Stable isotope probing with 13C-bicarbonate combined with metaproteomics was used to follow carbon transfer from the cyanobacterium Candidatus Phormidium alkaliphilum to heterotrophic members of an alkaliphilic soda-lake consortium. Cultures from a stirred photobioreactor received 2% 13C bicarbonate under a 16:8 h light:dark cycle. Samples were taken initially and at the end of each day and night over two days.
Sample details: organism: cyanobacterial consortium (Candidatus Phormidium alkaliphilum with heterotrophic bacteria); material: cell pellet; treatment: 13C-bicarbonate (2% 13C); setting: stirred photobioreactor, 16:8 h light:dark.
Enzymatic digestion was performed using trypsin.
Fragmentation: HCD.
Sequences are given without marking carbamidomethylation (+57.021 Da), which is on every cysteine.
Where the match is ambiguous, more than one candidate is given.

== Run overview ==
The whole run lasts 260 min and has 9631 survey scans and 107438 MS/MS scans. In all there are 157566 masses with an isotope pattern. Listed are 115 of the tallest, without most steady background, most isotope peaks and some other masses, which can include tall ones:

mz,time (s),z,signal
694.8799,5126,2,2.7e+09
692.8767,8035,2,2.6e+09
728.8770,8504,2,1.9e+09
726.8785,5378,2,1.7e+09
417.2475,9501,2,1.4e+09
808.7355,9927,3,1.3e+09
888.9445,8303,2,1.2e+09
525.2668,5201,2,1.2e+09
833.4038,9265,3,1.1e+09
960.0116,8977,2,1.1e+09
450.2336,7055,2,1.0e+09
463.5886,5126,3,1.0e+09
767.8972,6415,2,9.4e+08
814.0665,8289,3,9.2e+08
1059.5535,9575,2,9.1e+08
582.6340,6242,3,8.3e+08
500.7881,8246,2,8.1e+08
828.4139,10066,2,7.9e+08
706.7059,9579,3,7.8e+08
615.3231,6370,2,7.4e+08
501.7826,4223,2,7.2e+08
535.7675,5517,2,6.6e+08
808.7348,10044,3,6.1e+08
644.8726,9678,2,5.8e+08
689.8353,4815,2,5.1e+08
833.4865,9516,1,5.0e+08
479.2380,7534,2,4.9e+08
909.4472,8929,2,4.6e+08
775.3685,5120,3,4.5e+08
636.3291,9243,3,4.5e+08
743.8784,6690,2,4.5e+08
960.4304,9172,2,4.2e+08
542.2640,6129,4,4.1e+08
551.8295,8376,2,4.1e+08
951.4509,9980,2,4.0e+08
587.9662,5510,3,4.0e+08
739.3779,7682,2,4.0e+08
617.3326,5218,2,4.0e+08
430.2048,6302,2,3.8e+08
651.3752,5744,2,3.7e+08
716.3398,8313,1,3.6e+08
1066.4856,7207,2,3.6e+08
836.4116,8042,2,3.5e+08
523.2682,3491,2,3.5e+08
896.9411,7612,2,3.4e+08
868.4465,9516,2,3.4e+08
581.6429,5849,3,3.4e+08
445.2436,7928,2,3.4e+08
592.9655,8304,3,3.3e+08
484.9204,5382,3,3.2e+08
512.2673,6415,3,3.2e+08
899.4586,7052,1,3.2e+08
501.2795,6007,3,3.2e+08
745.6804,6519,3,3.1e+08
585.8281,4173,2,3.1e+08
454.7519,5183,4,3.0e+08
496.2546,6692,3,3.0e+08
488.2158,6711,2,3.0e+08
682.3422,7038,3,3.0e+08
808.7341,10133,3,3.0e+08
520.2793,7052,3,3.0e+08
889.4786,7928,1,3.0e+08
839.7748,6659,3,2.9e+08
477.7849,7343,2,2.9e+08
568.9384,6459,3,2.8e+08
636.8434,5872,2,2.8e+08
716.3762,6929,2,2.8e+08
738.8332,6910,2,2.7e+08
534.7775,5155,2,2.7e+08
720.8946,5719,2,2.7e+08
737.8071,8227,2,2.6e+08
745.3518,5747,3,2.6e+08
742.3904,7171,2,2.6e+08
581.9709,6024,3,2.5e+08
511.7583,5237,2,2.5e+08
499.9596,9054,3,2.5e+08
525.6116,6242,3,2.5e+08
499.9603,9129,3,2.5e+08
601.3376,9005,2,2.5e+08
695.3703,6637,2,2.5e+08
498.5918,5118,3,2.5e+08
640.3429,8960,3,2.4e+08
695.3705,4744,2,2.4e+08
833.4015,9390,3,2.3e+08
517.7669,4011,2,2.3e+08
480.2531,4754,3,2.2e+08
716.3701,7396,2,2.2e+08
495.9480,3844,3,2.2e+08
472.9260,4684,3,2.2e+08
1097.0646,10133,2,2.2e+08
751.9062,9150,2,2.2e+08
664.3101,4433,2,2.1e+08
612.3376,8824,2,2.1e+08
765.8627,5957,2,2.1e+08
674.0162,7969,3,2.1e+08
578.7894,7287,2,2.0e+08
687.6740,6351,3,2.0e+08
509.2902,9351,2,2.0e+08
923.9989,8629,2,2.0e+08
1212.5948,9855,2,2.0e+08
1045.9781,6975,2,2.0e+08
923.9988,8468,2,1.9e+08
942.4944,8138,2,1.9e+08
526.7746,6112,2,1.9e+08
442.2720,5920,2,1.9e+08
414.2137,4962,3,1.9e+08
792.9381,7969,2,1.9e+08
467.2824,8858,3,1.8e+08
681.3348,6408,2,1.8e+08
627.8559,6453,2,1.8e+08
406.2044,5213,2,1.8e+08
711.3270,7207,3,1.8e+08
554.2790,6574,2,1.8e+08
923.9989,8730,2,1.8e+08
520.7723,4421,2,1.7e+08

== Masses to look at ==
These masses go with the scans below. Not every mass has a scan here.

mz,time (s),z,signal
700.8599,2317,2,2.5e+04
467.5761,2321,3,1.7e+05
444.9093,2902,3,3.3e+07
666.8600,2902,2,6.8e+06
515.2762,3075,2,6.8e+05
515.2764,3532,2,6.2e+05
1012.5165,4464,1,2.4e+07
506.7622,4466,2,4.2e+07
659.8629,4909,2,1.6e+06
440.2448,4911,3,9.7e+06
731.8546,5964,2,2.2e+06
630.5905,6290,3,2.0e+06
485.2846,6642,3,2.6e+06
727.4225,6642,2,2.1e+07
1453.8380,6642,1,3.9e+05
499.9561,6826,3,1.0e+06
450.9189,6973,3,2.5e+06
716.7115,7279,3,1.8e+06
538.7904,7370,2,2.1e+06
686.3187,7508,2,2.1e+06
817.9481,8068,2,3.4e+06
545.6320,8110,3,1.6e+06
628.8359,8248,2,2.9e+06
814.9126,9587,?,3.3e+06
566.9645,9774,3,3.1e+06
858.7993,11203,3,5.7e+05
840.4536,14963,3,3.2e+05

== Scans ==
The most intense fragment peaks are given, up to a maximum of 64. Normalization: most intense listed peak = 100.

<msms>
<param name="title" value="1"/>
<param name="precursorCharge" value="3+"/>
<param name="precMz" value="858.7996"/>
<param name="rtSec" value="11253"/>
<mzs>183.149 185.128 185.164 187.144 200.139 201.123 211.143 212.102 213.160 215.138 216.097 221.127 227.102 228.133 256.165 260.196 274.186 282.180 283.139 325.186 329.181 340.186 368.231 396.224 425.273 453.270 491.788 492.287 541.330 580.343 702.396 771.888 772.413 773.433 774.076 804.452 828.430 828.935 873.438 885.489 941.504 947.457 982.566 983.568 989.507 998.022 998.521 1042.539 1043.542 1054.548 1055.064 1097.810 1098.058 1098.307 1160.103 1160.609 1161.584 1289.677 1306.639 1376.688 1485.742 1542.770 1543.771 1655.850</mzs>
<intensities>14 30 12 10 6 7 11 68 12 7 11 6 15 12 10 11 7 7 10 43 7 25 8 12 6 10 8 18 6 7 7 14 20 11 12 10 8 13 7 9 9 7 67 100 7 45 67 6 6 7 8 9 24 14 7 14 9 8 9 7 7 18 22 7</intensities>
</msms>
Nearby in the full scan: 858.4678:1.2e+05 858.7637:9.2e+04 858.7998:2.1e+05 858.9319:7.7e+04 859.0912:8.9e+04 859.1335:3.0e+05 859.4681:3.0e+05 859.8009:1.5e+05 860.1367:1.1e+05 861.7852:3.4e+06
First choice: AIAPNLPELIGGSADLTHSNLTELK
Estimated confidence: 0.90
Interpreted peaks:
998.521: y19(2+) M+1
998.022: y19(2+)
185.128: b2
1543.771: y15 M+1
1542.770: y15
771.888: y15(2+)
1160.609: y22(2+) M+1
828.935: y16(2+) M+1
260.196: y2
256.165: b3
804.452: y7
941.504: y8
828.430: y16(2+)
989.507: y19-NH3(2+)
1485.742: y14
1655.850: y16
1160.103: y22(2+)
1054.548: y20(2+)
580.343: b6
1042.539: y9
1043.542: y9 M+1

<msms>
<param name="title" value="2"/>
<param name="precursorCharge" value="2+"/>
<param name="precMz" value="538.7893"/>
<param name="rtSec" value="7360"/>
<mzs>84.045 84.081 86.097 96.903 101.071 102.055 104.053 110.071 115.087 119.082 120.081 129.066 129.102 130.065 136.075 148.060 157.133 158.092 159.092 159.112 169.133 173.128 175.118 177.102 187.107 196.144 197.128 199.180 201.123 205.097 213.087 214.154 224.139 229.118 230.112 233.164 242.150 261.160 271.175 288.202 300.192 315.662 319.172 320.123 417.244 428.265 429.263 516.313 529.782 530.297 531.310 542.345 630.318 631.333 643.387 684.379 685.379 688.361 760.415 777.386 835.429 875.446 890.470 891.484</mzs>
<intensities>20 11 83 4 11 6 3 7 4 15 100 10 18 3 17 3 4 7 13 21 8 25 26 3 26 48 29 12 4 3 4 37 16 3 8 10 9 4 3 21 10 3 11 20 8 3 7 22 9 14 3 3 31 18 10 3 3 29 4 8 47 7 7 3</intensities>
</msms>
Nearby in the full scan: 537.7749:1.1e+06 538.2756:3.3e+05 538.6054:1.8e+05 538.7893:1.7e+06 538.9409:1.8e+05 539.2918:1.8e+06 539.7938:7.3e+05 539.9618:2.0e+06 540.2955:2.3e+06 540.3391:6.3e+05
First choice: SVLFPVDGSR
Estimated confidence: 0.99
Interpreted peaks:
120.081: imm F
86.097: imm L/I
630.318: y6
187.107: b2
175.118: y1
159.112: a2
319.172: y3
300.192: b3
529.782: prec-H2O(2+)
777.386: y7
890.470: y8
158.092: y1-NH3
315.662: y6(2+)

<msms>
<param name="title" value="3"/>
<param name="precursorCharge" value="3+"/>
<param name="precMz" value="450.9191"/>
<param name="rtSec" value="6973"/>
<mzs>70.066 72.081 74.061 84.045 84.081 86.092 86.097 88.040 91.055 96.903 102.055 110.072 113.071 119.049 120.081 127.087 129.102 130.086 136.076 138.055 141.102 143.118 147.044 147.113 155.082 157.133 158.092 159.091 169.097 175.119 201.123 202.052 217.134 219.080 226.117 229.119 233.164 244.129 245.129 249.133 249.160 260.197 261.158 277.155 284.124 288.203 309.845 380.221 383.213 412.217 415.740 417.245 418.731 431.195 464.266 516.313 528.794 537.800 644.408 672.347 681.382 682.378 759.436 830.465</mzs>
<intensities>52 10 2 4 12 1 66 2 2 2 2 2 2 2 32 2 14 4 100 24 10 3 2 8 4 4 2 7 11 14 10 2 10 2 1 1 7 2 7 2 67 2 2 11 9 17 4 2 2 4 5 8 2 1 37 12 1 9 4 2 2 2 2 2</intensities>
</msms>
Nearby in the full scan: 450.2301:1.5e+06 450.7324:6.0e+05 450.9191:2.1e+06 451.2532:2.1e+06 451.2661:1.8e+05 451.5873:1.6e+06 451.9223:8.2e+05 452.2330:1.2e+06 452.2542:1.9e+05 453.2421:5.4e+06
First choice: YIFPADKVELR
Estimated confidence: 0.99
Interpreted peaks:
136.076: imm Y
249.160: a2
86.097: imm L/I
70.066: imm P
464.266: y8(2+)
120.081: imm F
288.203: y2
175.119: y1
516.313: y4
84.081: imm K-NH3
277.155: b2
169.097: internal-PA
201.123: internal-VE-CO
72.081: imm V
141.102: internal-PA-CO
217.134: internal-FP-CO
284.124: internal-PAD
537.800: y9(2+)
417.245: y3
245.129: internal-FP
233.164: internal-IF-CO
415.740: y7(2+)
84.045: imm E-H2O
309.845: y8(3+)
644.408: y5
412.217: internal-PADK
380.221: y6(2+)
244.129: internal-DK
759.436: y6
158.092: y1-NH3
88.040: imm D
261.158: internal-IF
830.465: y7
102.055: imm E
229.119: internal-VE
528.794: y9-H2O(2+)
431.195: internal-FPAD

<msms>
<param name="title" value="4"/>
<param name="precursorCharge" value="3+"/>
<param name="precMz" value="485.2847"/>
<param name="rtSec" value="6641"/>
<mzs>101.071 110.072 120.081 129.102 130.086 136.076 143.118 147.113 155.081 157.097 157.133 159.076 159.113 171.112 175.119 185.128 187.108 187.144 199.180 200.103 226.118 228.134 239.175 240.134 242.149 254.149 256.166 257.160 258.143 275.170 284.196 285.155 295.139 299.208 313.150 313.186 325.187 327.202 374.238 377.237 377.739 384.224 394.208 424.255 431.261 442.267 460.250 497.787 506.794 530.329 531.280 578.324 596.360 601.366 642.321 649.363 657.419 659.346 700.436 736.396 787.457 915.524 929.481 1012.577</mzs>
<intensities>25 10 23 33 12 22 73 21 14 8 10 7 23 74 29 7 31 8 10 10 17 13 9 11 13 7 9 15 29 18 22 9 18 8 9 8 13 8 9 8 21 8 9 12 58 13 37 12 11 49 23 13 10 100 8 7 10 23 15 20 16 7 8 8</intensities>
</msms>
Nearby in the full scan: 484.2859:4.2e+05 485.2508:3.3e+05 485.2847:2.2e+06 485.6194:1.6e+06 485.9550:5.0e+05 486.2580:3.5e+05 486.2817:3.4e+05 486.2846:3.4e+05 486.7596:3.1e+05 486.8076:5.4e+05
First choice: VALGTPGASVAVGVQK
Estimated confidence: 0.99
Interpreted peaks:
601.366: y6
171.112: b2
143.118: a2
431.261: y4
530.329: y5
129.102: y1-H2O
187.108: internal-SV
258.143: y2-NH3
101.071: imm Q
159.113: internal-SV-CO
284.196: b3
147.113: y1
736.396: b9-H2O
275.170: y2
226.118: internal-PGA
700.436: y7
257.160: y2-H2O
155.081: internal-PG
442.267: b5
242.149: internal-ALG
578.324: b7-H2O
228.134: internal-VQ
424.255: b5-H2O
130.086: y1-NH3
497.787: y11-H2O(2+)
506.794: y11(2+)
157.133: internal-AL-CO
256.166: internal-VGV
313.150: internal-GTPG
374.238: y3
285.155: internal-GVQ
157.097: internal-VG
327.202: internal-VAVG
384.224: internal-VGVQ
1012.577: y11
185.128: internal-AL
649.363: b8-H2O
159.076: internal-GT
915.524: y10

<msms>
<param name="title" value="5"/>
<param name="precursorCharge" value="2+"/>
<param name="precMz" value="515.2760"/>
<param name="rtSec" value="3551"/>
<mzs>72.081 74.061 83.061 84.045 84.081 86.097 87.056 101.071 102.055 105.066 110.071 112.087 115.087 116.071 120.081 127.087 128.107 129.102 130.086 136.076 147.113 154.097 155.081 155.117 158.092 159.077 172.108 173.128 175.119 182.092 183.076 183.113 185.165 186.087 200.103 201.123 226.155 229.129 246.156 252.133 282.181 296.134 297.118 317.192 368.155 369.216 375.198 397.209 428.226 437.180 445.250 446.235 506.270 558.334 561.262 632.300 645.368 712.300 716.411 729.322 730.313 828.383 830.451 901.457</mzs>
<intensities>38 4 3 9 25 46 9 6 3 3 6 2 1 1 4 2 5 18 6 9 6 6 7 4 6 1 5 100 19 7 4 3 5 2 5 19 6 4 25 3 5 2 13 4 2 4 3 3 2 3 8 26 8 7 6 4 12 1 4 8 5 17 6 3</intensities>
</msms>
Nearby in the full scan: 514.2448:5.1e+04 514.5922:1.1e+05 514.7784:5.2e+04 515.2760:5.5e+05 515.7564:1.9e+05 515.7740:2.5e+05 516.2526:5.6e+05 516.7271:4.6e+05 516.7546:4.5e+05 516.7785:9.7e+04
First choice: QANASLQAAR
Estimated confidence: 0.99
Interpreted peaks:
86.097: imm L/I
246.156: y2
175.119: y1
297.118: b3-NH3
645.368: y6
87.056: imm N
84.045: imm Q-NH3
506.270: prec-H2O(2+)
445.250: y4
558.334: y5
182.092: b2-H2O
101.071: a1
830.451: y8
158.092: y1-NH3
172.108: a2
200.103: b2
716.411: y7
229.129: y2-NH3
183.076: b2-NH3
317.192: y3
112.087: imm R-NH3
428.226: y4-NH3
368.155: b4-NH3
296.134: b3-H2O

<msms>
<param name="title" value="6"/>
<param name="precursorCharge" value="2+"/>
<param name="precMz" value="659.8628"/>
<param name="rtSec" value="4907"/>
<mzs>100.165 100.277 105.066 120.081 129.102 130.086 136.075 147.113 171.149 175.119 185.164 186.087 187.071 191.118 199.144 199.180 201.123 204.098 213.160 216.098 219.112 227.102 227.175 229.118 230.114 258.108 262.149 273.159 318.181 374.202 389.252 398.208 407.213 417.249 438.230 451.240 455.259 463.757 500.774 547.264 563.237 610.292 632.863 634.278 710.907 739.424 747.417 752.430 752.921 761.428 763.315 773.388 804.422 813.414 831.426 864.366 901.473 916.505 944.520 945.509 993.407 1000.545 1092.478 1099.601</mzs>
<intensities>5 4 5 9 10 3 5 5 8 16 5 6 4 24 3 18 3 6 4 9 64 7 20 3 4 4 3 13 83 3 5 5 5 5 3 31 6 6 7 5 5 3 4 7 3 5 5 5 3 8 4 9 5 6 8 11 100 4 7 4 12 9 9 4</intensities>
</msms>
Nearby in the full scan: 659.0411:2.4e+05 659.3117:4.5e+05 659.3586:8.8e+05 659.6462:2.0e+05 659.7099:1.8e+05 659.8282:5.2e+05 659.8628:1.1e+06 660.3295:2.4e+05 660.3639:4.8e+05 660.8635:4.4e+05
First choice: AFVVPGSEEVKR picked at isotope +1
Estimated confidence: 0.99
Interpreted peaks:
901.473: y8
318.181: b3
219.112: b2
451.240: y8(2+)
191.118: a2
175.119: y1
1000.545: y9
120.081: imm F
171.149: internal-VV-CO
500.774: y9(2+)
804.422: y7
389.252: a4
417.249: b4
1099.601: y10
201.123: internal-EV-CO
199.144: internal-VV
229.118: internal-EV
374.202: y6(2+)

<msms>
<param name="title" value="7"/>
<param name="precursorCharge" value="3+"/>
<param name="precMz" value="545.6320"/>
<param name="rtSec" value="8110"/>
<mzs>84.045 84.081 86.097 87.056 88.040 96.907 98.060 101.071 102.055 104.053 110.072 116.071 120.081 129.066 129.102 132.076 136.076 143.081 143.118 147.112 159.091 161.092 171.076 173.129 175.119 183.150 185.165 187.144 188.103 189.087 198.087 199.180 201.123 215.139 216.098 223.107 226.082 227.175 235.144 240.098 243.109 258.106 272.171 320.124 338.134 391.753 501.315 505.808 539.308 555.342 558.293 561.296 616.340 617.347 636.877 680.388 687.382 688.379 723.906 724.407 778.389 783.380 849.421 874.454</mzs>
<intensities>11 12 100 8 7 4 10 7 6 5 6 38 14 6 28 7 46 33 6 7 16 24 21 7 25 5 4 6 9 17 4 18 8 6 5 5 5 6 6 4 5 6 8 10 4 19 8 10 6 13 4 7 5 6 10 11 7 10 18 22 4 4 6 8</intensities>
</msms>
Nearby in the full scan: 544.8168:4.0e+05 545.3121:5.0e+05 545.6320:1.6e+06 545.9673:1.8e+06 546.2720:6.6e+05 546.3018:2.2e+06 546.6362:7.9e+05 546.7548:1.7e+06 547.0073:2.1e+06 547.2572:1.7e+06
First choice: STSSYVLDLIQRPR
Estimated confidence: 0.99
Interpreted peaks:
86.097: imm L/I
136.076: imm Y
175.119: y1
161.092: a2
724.407: y12(2+) M+1
171.076: b2-H2O
391.753: y6(2+)
723.906: y12(2+)
199.180: internal-LI-CO
189.087: b2
555.342: y9(2+)
84.045: imm Q-NH3
680.388: y11(2+)
505.808: y8(2+)
636.877: y10(2+)
320.124: internal-SSY-H2O
272.171: y2
88.040: imm D
101.071: imm Q
227.175: internal-LI
258.106: b3-H2O
539.308: y4-NH3
338.134: internal-SSY

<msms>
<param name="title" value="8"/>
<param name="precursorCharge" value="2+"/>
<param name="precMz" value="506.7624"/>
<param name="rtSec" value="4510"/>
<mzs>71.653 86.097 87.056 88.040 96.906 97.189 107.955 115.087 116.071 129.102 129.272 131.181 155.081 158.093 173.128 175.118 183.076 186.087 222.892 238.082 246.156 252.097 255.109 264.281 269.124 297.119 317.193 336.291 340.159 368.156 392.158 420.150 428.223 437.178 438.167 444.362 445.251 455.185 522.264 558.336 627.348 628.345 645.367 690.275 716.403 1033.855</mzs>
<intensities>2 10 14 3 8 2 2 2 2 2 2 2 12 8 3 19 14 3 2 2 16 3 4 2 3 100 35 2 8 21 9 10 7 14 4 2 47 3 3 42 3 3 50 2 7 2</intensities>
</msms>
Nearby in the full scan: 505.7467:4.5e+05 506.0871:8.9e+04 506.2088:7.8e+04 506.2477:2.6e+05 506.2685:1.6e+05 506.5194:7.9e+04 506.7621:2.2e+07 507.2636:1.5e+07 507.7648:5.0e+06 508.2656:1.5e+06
Against scan 5, this peptide measures about 17.03 Da lighter. Recurring here: that scan's y1, y2, y3, y4, y5, y6 and y7. Shifted by that mass: that scan's b2 to 183.076.
First choice: [-17.0265]-QANASLQAAR
Estimated confidence: 0.99
Interpreted peaks:
297.119: b3
645.367: y6
445.251: y4
558.336: y5
317.193: y3
368.156: b4
175.118: y1
246.156: y2
87.056: imm N
437.178: b5-H2O
183.076: b2
155.081: a2
86.097: imm L/I
340.159: a4
158.093: y1-NH3
428.223: y4-NH3
716.403: y7
269.124: a3
455.185: b5
186.087: internal-AN
628.345: y6-NH3

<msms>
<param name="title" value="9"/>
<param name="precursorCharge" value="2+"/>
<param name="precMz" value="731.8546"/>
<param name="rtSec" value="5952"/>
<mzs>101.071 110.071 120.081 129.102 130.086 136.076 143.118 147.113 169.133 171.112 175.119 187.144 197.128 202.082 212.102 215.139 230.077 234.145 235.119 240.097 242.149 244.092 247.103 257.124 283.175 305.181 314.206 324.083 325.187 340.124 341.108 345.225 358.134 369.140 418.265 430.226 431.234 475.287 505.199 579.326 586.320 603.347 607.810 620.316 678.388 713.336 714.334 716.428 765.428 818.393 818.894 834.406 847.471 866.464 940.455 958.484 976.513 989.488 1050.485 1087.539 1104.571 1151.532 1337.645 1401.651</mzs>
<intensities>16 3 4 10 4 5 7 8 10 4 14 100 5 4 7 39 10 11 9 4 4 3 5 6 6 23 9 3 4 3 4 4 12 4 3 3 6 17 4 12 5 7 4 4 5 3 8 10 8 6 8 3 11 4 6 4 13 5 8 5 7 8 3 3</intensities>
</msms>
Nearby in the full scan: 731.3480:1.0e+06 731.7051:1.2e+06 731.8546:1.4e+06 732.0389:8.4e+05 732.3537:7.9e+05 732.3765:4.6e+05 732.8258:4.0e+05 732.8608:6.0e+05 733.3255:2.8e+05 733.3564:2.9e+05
First choice: NDQQEMLQGIASK picked at isotope +1
Estimated confidence: 0.99
Interpreted peaks:
305.181: y3
475.287: y5
101.071: imm Q
976.513: y9
358.134: b3
234.145: y2
847.471: y8
716.428: y7
230.077: b2
129.102: y1-H2O
147.113: y1
603.347: y6
1104.571: y10
1087.539: y10-NH3
586.320: y6-NH3
242.149: internal-GIA
341.108: b3-NH3
130.086: y1-NH3
202.082: a2
607.810: y11-H2O(2+)
418.265: y4
340.124: b3-H2O

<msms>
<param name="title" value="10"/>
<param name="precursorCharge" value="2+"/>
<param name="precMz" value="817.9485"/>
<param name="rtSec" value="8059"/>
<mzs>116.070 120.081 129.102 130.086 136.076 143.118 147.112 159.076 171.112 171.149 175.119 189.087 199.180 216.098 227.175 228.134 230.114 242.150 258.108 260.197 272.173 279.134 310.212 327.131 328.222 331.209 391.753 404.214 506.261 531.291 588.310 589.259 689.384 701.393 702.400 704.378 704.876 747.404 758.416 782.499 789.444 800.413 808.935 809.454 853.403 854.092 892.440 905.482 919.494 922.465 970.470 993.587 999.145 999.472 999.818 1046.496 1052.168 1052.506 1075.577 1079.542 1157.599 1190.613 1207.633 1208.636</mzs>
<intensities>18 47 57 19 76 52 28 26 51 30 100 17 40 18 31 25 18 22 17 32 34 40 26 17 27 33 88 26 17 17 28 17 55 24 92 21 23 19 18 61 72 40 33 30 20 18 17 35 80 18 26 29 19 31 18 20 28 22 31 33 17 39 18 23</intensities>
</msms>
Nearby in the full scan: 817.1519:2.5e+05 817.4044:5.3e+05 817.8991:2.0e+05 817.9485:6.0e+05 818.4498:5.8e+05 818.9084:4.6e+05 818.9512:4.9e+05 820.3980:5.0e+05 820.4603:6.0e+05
Same neutral mass as scan 7, at another charge. Recurring here: that scan's b2, y1 and y2.
First choice: STSSYVLDLIQRPR
Estimated confidence: 0.90
Interpreted peaks:
175.119: y1
136.076: imm Y
782.499: y6
1190.613: b11-NH3
272.173: y2
1079.542: b10
808.935: prec-H2O(2+)
993.587: y8-NH3
1208.636: b11 M+1
853.403: b8
1207.633: b11
189.087: b2
258.108: b3-H2O

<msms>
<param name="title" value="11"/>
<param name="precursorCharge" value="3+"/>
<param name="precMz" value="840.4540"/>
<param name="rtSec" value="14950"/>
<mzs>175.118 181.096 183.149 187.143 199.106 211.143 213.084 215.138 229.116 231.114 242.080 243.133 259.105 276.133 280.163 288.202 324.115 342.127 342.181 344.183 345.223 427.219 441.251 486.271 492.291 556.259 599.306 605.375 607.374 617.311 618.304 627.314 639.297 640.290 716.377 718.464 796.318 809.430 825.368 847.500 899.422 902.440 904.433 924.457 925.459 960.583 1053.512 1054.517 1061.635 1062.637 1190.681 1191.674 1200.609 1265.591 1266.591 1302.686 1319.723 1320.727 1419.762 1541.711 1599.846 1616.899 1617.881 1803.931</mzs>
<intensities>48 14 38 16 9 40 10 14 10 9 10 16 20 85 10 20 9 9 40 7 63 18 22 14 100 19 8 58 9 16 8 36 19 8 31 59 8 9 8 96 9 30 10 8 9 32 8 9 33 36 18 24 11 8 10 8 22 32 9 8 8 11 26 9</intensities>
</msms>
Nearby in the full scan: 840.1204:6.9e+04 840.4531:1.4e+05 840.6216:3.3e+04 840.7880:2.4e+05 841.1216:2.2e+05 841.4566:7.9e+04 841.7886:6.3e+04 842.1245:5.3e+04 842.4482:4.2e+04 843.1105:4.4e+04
First choice: FQPIMVGEPTVQ[+0.9840]ETIEILFGLR picked at isotope +1
Estimated confidence: 0.70
Alternatives: FQPIMVGEPTVQETIEILFGLR picked at isotope +2 - 0.20
Deamidation and a 13C precursor both add about 1 Da.
Interpreted peaks under the best match:
492.291: y4
847.500: y7
276.133: b2
345.223: y3
718.464: y6
605.375: y5
175.118: y1
342.181: internal-PIM
211.143: internal-PI
183.149: internal-PI-CO
627.314: internal-PIMVGE
1062.637: y9 M+1
1061.635: y9
1320.727: y11 M+1
960.583: y8
716.377: b6
902.440: b8
1191.674: y10 M+1
1319.723: y11
441.251: internal-PIMV
288.202: y2
259.105: b2-NH3
556.259: internal-PTVQ[+0.9840]E
1190.681: y10
427.219: internal-EPTV
617.311: b5
187.143: internal-TI-CO
243.133: internal-IE
486.271: b4
181.096: internal-PT-H2O
215.138: internal-TI
229.116: internal-VQ[+0.9840]
199.106: internal-PT
231.114: internal-MV
1541.711: b14-NH3
1302.686: y11-NH3
1599.846: y14-NH3
344.183: internal-ETI

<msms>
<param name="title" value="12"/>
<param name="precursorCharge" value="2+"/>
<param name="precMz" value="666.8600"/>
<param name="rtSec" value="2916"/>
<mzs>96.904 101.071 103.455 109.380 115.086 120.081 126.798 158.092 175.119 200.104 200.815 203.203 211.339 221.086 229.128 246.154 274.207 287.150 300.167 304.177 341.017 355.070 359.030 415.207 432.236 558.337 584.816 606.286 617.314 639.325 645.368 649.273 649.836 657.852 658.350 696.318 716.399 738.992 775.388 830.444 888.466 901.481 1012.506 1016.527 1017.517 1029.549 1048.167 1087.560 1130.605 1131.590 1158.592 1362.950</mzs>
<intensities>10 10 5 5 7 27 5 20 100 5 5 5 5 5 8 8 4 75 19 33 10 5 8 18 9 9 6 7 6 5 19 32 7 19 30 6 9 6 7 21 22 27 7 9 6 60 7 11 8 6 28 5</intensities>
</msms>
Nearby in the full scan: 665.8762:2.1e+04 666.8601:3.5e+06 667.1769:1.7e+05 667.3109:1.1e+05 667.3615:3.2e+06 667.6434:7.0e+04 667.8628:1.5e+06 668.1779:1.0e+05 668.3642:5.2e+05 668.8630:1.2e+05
Compared with scan 5, this peptide measures about 303.17 Da heavier. Recurring here: that scan's y1, y2, y5, y6, y7 and y8.
First choice: FRQANASLQAAR
Estimated confidence: 0.99
Interpreted peaks:
175.119: y1
287.150: b2-NH3
1029.549: y10
304.177: b2
658.350: prec-NH3(2+)
1158.592: b11
901.481: y9
120.081: imm F
888.466: b8
830.444: y8
158.092: y1-NH3
645.368: y6
300.167: y3-NH3
657.852: prec-H2O(2+)
415.207: b3-NH3
1087.560: b10
101.071: imm Q
716.399: y7
1016.527: b9
558.337: y5
432.236: b3
1130.605: a11
229.128: y2-NH3
246.154: y2
775.388: b7
1012.506: y10-NH3
617.314: b5
584.816: y11-NH3(2+)
200.104: internal-QA

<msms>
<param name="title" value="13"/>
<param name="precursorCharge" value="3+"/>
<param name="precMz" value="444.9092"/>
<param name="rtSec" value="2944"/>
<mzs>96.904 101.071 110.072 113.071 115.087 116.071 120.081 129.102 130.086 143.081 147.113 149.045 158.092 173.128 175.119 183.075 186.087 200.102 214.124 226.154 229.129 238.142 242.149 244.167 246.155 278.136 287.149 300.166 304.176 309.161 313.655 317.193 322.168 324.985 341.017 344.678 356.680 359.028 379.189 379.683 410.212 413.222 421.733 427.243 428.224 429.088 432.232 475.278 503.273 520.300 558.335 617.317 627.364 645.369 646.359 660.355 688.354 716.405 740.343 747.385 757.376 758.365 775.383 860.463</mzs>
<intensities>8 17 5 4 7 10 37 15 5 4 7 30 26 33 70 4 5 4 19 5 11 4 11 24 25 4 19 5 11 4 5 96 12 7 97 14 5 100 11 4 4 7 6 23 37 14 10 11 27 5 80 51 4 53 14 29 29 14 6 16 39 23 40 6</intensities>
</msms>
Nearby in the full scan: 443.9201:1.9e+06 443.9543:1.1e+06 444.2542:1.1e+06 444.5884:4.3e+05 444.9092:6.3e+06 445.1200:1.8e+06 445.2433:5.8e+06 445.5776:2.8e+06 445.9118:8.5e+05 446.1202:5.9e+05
Same neutral mass as scan 12, in a different charge state and at about the same time. Shared peaks include that scan's b3, b5, b7, y1, y2, y5, y6 and y7.
First choice: FRQANASLQAAR
Estimated confidence: 0.99
Interpreted peaks:
317.193: y3
558.335: y5
175.119: y1
645.369: y6
617.317: b5
775.383: b7
757.376: b7-H2O
120.081: imm F
428.224: y4-NH3
660.355: a6
688.354: b6
503.273: b4
158.092: y1-NH3
246.155: y2
427.243: y4-H2O
287.149: b2-NH3
101.071: imm Q
747.385: a7
716.405: y7
344.678: b6(2+)
229.129: y2-NH3
304.176: b2
242.149: internal-LQ
475.278: a4
379.189: b7-H2O(2+)
432.232: b3
115.087: internal-AA-CO
186.087: internal-AN
300.166: y3-NH3
200.102: internal-QA
143.081: internal-AA
379.683: b7-NH3(2+)
309.161: b5(2+)

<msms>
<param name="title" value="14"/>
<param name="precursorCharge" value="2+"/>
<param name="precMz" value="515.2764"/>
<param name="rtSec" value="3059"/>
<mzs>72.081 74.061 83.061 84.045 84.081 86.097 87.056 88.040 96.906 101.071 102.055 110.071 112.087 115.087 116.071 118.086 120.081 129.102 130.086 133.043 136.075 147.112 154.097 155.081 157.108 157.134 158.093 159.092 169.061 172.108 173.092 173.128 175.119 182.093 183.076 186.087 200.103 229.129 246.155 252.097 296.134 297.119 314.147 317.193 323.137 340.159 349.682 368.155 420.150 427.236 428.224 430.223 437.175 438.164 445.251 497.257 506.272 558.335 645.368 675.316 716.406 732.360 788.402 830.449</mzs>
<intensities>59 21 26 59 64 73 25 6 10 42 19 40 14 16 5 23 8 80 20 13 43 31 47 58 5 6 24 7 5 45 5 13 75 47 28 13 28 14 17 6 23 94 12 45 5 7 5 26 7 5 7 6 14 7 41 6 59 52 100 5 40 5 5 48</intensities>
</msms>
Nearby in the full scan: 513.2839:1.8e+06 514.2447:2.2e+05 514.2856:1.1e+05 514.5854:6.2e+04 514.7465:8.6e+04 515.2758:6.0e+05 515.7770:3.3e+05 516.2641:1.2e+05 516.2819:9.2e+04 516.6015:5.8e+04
The same precursor as scan 5, but 8 min earlier. Shared peaks include scan 5's y1, y2, y3, y4, y5, y6, y7 and y8.
First choice: QANASLQAAR
Estimated confidence: 0.99
Interpreted peaks:
645.368: y6
297.119: b3-NH3
175.119: y1
86.097: imm L/I
506.272: prec-H2O(2+)
84.045: imm Q-NH3
558.335: y5
830.449: y8
182.093: b2-H2O
317.193: y3
172.108: a2
101.071: a1
445.251: y4
716.406: y7
183.076: b2-NH3
200.103: b2
368.155: b4-NH3
87.056: imm N
158.093: y1-NH3
296.134: b3-H2O
246.155: y2
112.087: imm R-NH3
229.129: y2-NH3
186.087: internal-AN
314.147: b3
428.224: y4-NH3
157.108: y1-H2O

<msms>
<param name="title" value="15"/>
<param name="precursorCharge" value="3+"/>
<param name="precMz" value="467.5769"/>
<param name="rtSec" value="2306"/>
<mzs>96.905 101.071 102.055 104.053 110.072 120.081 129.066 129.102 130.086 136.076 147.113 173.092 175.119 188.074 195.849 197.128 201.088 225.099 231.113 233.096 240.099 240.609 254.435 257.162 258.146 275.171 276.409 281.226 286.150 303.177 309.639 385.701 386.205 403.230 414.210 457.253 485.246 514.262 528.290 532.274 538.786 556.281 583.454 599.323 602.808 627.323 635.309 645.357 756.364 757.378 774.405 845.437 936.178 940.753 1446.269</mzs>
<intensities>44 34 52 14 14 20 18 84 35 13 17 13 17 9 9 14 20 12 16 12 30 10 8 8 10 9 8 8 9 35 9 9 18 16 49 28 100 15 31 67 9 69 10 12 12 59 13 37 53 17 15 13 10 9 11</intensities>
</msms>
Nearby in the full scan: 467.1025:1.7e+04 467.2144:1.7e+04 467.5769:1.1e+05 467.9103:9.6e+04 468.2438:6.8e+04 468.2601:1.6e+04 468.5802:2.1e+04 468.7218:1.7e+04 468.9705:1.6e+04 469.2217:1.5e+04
First choice: REQAAAEIEQQK
Estimated confidence: 0.99
Interpreted peaks:
485.246: b4
129.102: y1-H2O
556.281: b5
532.274: y4
627.323: b6
756.364: b7
102.055: imm E
414.210: b3
645.357: y5
130.086: y1-NH3
101.071: imm Q
528.290: a5
457.253: a4
201.088: internal-AE
386.205: y3-NH3
147.113: y1
757.378: y6-NH3
403.230: y3
774.405: y6
514.262: y4-H2O
173.092: internal-AE-CO
845.437: y7
599.323: a6
258.146: y2-NH3
275.171: y2
286.150: b2
257.162: y2-H2O

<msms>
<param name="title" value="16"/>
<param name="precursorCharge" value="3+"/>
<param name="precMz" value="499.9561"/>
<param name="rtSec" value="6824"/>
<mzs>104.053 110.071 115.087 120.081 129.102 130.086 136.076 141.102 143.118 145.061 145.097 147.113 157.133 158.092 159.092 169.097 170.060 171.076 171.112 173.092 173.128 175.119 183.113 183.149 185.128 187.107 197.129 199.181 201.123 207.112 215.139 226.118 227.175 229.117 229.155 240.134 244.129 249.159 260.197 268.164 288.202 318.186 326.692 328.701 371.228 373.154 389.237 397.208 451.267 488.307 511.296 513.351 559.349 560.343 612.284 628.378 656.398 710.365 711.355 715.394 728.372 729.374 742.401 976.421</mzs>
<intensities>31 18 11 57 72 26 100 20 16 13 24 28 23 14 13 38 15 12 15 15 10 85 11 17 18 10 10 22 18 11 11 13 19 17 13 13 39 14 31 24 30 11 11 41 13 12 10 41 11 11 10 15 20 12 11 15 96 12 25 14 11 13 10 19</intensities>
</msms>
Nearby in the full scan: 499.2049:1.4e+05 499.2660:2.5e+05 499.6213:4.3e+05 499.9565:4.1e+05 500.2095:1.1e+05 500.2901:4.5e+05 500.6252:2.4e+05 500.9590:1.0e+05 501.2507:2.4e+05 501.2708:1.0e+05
First choice: QKVPSGMLPAVELK picked at isotope +1
Estimated confidence: 0.99
Interpreted peaks:
656.398: y6
129.102: y1-H2O
120.081: b2-H2O(2+)
397.208: internal-PAVE
328.701: y6(2+)
260.197: y2
104.053: imm M
147.113: y1
130.086: y1-NH3
711.355: b7-NH3
268.164: internal-PAV
559.349: y5
371.228: y3-H2O
240.134: b2-NH3
729.374: b7 M+1
373.154: internal-PSGM
710.365: b7-H2O
488.307: y4
728.372: b7
389.237: y3

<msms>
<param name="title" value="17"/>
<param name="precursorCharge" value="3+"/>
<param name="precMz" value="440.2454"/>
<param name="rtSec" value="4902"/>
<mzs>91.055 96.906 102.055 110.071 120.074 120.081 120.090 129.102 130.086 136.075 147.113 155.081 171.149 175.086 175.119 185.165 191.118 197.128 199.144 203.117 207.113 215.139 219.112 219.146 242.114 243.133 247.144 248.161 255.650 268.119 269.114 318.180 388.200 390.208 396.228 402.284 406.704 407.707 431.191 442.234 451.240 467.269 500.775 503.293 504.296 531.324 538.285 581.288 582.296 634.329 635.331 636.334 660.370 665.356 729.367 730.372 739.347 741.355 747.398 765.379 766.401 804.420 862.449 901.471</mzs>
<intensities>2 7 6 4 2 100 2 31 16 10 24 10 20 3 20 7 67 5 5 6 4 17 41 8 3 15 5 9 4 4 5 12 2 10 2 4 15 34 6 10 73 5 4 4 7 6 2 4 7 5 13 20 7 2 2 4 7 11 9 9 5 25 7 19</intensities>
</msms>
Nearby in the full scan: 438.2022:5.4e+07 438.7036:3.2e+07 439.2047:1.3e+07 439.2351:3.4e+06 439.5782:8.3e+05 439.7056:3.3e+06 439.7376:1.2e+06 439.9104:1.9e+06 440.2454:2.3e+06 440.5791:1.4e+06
First choice: AFVVPGSEEVKR picked at isotope +1
Estimated confidence: 0.99
Interpreted peaks:
120.081: imm F
451.240: y8(2+)
191.118: a2
219.112: b2
804.420: y7
175.119: y1
171.149: internal-VV-CO
901.471: y8
318.180: b3
155.081: internal-PG
442.234: y8-H2O(2+)
747.398: y6
660.370: y5
102.055: imm E
531.324: y4
199.144: internal-VV
197.128: internal-VP
247.144: internal-FV
500.775: y9(2+)
730.372: y6-NH3
402.284: y3
242.114: internal-PGS

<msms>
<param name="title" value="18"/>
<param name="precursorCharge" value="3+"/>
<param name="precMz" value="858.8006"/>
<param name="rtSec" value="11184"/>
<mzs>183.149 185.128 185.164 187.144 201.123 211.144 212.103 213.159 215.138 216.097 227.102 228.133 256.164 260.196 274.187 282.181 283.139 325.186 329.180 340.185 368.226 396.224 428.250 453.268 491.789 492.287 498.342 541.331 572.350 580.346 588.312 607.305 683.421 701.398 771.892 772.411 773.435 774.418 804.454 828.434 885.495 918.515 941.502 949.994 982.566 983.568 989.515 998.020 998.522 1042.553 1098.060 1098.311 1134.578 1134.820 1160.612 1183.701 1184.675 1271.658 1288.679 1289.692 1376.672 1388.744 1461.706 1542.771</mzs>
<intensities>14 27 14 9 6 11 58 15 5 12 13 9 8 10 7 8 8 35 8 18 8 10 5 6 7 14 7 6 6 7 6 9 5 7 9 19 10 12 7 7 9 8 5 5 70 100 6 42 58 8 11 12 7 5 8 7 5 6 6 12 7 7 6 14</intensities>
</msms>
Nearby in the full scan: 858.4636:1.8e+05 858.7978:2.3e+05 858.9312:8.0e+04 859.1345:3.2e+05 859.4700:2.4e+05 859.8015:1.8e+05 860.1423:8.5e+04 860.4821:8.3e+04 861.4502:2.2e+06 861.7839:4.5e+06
The same precursor as scan 1. Shared peaks include scan 1's y2, y7, y8, y9, y15, y15(2+), y16(2+) and y19(2+).
First choice: AIAPNLPELIGGSADLTHSNLTELK
Estimated confidence: 0.90
Interpreted peaks:
998.522: y19(2+) M+1
998.020: y19(2+)
185.128: b2
1542.771: y15
260.196: y2
771.892: y15(2+)
256.164: b3
1042.553: y9
828.434: y16(2+)
580.346: b6
804.454: y7
989.515: y19-NH3(2+)
941.502: y8

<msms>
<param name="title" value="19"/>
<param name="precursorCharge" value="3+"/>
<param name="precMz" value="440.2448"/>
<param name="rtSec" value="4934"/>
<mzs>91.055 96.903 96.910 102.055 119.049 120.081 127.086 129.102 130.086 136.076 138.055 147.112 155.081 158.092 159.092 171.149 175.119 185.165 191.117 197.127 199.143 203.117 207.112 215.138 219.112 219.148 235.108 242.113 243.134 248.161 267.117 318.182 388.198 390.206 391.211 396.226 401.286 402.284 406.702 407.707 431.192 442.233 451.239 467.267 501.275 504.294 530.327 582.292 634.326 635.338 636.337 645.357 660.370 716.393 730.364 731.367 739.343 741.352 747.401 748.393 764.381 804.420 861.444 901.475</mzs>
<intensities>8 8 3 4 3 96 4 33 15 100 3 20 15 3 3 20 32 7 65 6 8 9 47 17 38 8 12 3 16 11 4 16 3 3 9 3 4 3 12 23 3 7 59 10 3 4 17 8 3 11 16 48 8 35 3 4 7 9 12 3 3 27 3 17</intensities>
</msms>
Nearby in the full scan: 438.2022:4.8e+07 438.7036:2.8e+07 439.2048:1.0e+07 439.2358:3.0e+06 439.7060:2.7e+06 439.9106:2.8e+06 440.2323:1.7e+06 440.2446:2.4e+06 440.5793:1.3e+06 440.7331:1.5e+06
First choice: AFVVPGSEEVKR picked at isotope +1
Estimated confidence: 0.99
Interpreted peaks:
120.081: imm F
191.117: a2
451.239: y8(2+)
219.112: b2
175.119: y1
804.420: y7
901.475: y8
318.182: b3
747.401: y6
660.370: y5
442.233: y8-H2O(2+)
731.367: y6-NH3 M+1
102.055: imm E
730.364: y6-NH3
402.284: y3
242.113: internal-PGS
158.092: y1-NH3

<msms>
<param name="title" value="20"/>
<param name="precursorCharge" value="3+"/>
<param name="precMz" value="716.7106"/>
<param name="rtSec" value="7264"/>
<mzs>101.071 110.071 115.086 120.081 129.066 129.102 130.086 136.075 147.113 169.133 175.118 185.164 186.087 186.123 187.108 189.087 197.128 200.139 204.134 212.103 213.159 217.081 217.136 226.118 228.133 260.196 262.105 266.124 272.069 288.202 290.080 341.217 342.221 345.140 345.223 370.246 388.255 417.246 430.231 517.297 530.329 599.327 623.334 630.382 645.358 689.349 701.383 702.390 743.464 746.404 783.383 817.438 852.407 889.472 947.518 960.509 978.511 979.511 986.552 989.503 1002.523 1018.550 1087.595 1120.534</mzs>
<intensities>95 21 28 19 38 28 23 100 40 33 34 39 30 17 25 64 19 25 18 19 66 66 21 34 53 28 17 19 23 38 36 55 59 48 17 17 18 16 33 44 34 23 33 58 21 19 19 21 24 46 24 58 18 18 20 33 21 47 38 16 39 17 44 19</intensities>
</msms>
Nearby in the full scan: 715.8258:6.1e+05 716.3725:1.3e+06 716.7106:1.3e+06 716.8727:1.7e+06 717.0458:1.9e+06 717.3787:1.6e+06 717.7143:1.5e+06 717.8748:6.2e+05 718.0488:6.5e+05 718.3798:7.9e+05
First choice: IMIHQPLGGAQGQATDIEIR
Estimated confidence: 0.99
Interpreted peaks:
101.071: imm Q
817.438: y7
746.404: y6
1002.523: y9
288.202: y2
530.329: y4
175.118: y1
623.334: b5
978.511: b19-H2O(2+)
217.136: a2
110.071: imm H
645.358: y5
947.518: b9
1018.550: b10
417.246: y3
Likely interfering peptide: SEQTDQILEQLK, charge 2, m/z 716.37; its peaks: y1 147.113, b2 217.081, y2 260.196, b3 345.140, y3 388.255, y4 517.297, y5 630.382, y6 743.464, y8 986.552, y9 1087.595

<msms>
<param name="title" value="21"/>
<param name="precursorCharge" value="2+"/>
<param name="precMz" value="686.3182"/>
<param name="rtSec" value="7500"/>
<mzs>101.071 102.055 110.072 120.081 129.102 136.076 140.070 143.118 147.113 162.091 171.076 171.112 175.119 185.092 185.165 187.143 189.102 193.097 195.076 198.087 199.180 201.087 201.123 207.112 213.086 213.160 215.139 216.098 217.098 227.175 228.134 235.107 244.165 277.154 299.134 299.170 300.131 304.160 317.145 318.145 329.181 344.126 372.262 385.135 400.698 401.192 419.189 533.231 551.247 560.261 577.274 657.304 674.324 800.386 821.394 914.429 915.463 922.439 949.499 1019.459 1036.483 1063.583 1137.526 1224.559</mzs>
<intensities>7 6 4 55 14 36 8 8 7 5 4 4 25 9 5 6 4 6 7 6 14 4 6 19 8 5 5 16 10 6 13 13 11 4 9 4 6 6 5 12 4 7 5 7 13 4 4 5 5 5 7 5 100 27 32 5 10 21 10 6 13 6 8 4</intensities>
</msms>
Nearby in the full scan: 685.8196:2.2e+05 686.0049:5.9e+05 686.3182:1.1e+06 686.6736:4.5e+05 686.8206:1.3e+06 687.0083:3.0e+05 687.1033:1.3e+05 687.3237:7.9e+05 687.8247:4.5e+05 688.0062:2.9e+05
First choice: FSTNTFPSWER
Estimated confidence: 0.99
Interpreted peaks:
674.324: y5
120.081: imm F
821.394: y6
175.119: y1
922.439: y7
207.112: a2
216.098: internal-TN
1036.483: y8
235.107: b2
318.145: b3-H2O
217.098: b2-H2O
185.092: internal-PS
299.134: internal-TNT-H2O
1137.526: y9
577.274: y4
304.160: y2
198.087: internal-TN-H2O
102.055: imm E
1019.459: y8-NH3
533.231: b5-H2O
317.145: internal-TNT
551.247: b5
560.261: y9-H2O(2+)
657.304: y5-NH3
1224.559: y10

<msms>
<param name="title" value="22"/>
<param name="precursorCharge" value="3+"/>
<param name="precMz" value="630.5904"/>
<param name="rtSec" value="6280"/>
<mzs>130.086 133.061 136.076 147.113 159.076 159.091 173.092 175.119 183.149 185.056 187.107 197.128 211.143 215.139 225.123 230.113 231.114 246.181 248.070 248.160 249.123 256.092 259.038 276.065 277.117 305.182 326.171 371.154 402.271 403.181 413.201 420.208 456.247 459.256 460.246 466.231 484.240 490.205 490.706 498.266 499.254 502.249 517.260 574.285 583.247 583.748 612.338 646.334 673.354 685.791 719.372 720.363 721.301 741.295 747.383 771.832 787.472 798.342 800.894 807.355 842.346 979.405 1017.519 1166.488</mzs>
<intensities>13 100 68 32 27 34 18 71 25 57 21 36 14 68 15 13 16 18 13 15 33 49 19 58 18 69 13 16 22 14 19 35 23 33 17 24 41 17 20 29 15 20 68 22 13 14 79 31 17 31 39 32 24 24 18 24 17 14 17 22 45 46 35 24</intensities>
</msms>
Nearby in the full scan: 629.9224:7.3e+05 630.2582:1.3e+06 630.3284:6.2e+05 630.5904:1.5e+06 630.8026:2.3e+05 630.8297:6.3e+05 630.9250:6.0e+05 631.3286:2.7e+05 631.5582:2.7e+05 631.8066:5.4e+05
First choice: DCATAGFWHTCQYDR picked at isotope +2
Estimated confidence: 0.90
Interpreted peaks:
175.119: y1
136.076: imm Y
276.065: b2
979.405: y7
842.346: y6
159.091: imm W
741.295: y5
490.706: y7(2+) M+1
490.205: y7(2+)
371.154: y5(2+)
798.342: y13-NH3(2+)
583.748: y8(2+) M+1
230.113: internal-TAG
248.070: a2
583.247: y8(2+)

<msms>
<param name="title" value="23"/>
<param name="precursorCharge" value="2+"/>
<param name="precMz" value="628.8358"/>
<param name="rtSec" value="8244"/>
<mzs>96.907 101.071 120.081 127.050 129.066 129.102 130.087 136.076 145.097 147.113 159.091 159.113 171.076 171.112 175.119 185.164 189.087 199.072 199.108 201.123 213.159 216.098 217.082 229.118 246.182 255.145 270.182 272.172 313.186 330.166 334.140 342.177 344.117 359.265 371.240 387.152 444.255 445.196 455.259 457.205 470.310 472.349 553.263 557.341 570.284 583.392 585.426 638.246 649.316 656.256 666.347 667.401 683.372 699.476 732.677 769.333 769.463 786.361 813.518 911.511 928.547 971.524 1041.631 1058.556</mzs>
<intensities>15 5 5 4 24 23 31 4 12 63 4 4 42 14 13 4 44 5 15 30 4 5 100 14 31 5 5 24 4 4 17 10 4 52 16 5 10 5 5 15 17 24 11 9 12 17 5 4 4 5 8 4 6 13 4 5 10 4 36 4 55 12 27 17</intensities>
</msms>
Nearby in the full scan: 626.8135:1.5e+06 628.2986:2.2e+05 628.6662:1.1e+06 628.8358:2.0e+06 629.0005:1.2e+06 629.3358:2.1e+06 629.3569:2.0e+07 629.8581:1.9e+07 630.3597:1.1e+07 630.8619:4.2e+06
First choice: TPSSDWLVVPR
Estimated confidence: 0.99
Interpreted peaks:
272.172: y2
583.392: y5
1058.556: y9
470.310: y4
371.240: y3
199.108: b2
171.112: a2
175.119: y1
971.524: y8
769.463: y6
255.145: y2-NH3
656.256: b6-H2O
159.091: imm W

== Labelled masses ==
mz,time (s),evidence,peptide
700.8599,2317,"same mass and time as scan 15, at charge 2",REQAAAEIEQQK
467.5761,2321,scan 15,REQAAAEIEQQK
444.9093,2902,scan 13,FRQANASLQAAR
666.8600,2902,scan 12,FRQANASLQAAR
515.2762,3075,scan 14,QANASLQAAR
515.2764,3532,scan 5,QANASLQAAR
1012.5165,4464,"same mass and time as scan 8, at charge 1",[-17.0265]-QANASLQAAR
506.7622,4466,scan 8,[-17.0265]-QANASLQAAR
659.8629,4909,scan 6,AFVVPGSEEVKR picked at isotope +1
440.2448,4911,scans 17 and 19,AFVVPGSEEVKR picked at isotope +1
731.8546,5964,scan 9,NDQQEMLQGIASK picked at isotope +1
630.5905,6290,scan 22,DCATAGFWHTCQYDR picked at isotope +2
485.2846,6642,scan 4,VALGTPGASVAVGVQK
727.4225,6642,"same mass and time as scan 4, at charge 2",VALGTPGASVAVGVQK
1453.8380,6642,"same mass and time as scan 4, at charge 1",VALGTPGASVAVGVQK
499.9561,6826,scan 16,QKVPSGMLPAVELK picked at isotope +1
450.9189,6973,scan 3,YIFPADKVELR
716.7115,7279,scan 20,IMIHQPLGGAQGQATDIEIR
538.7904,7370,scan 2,SVLFPVDGSR
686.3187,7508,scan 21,FSTNTFPSWER
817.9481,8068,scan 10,STSSYVLDLIQRPR
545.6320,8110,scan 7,STSSYVLDLIQRPR
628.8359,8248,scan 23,TPSSDWLVVPR
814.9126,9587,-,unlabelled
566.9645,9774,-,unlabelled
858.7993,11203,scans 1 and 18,AIAPNLPELIGGSADLTHSNLTELK
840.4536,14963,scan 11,FQPIMVGEPTVQ[+0.9840]ETIEILFGLR picked at isotope +1 (uncertain)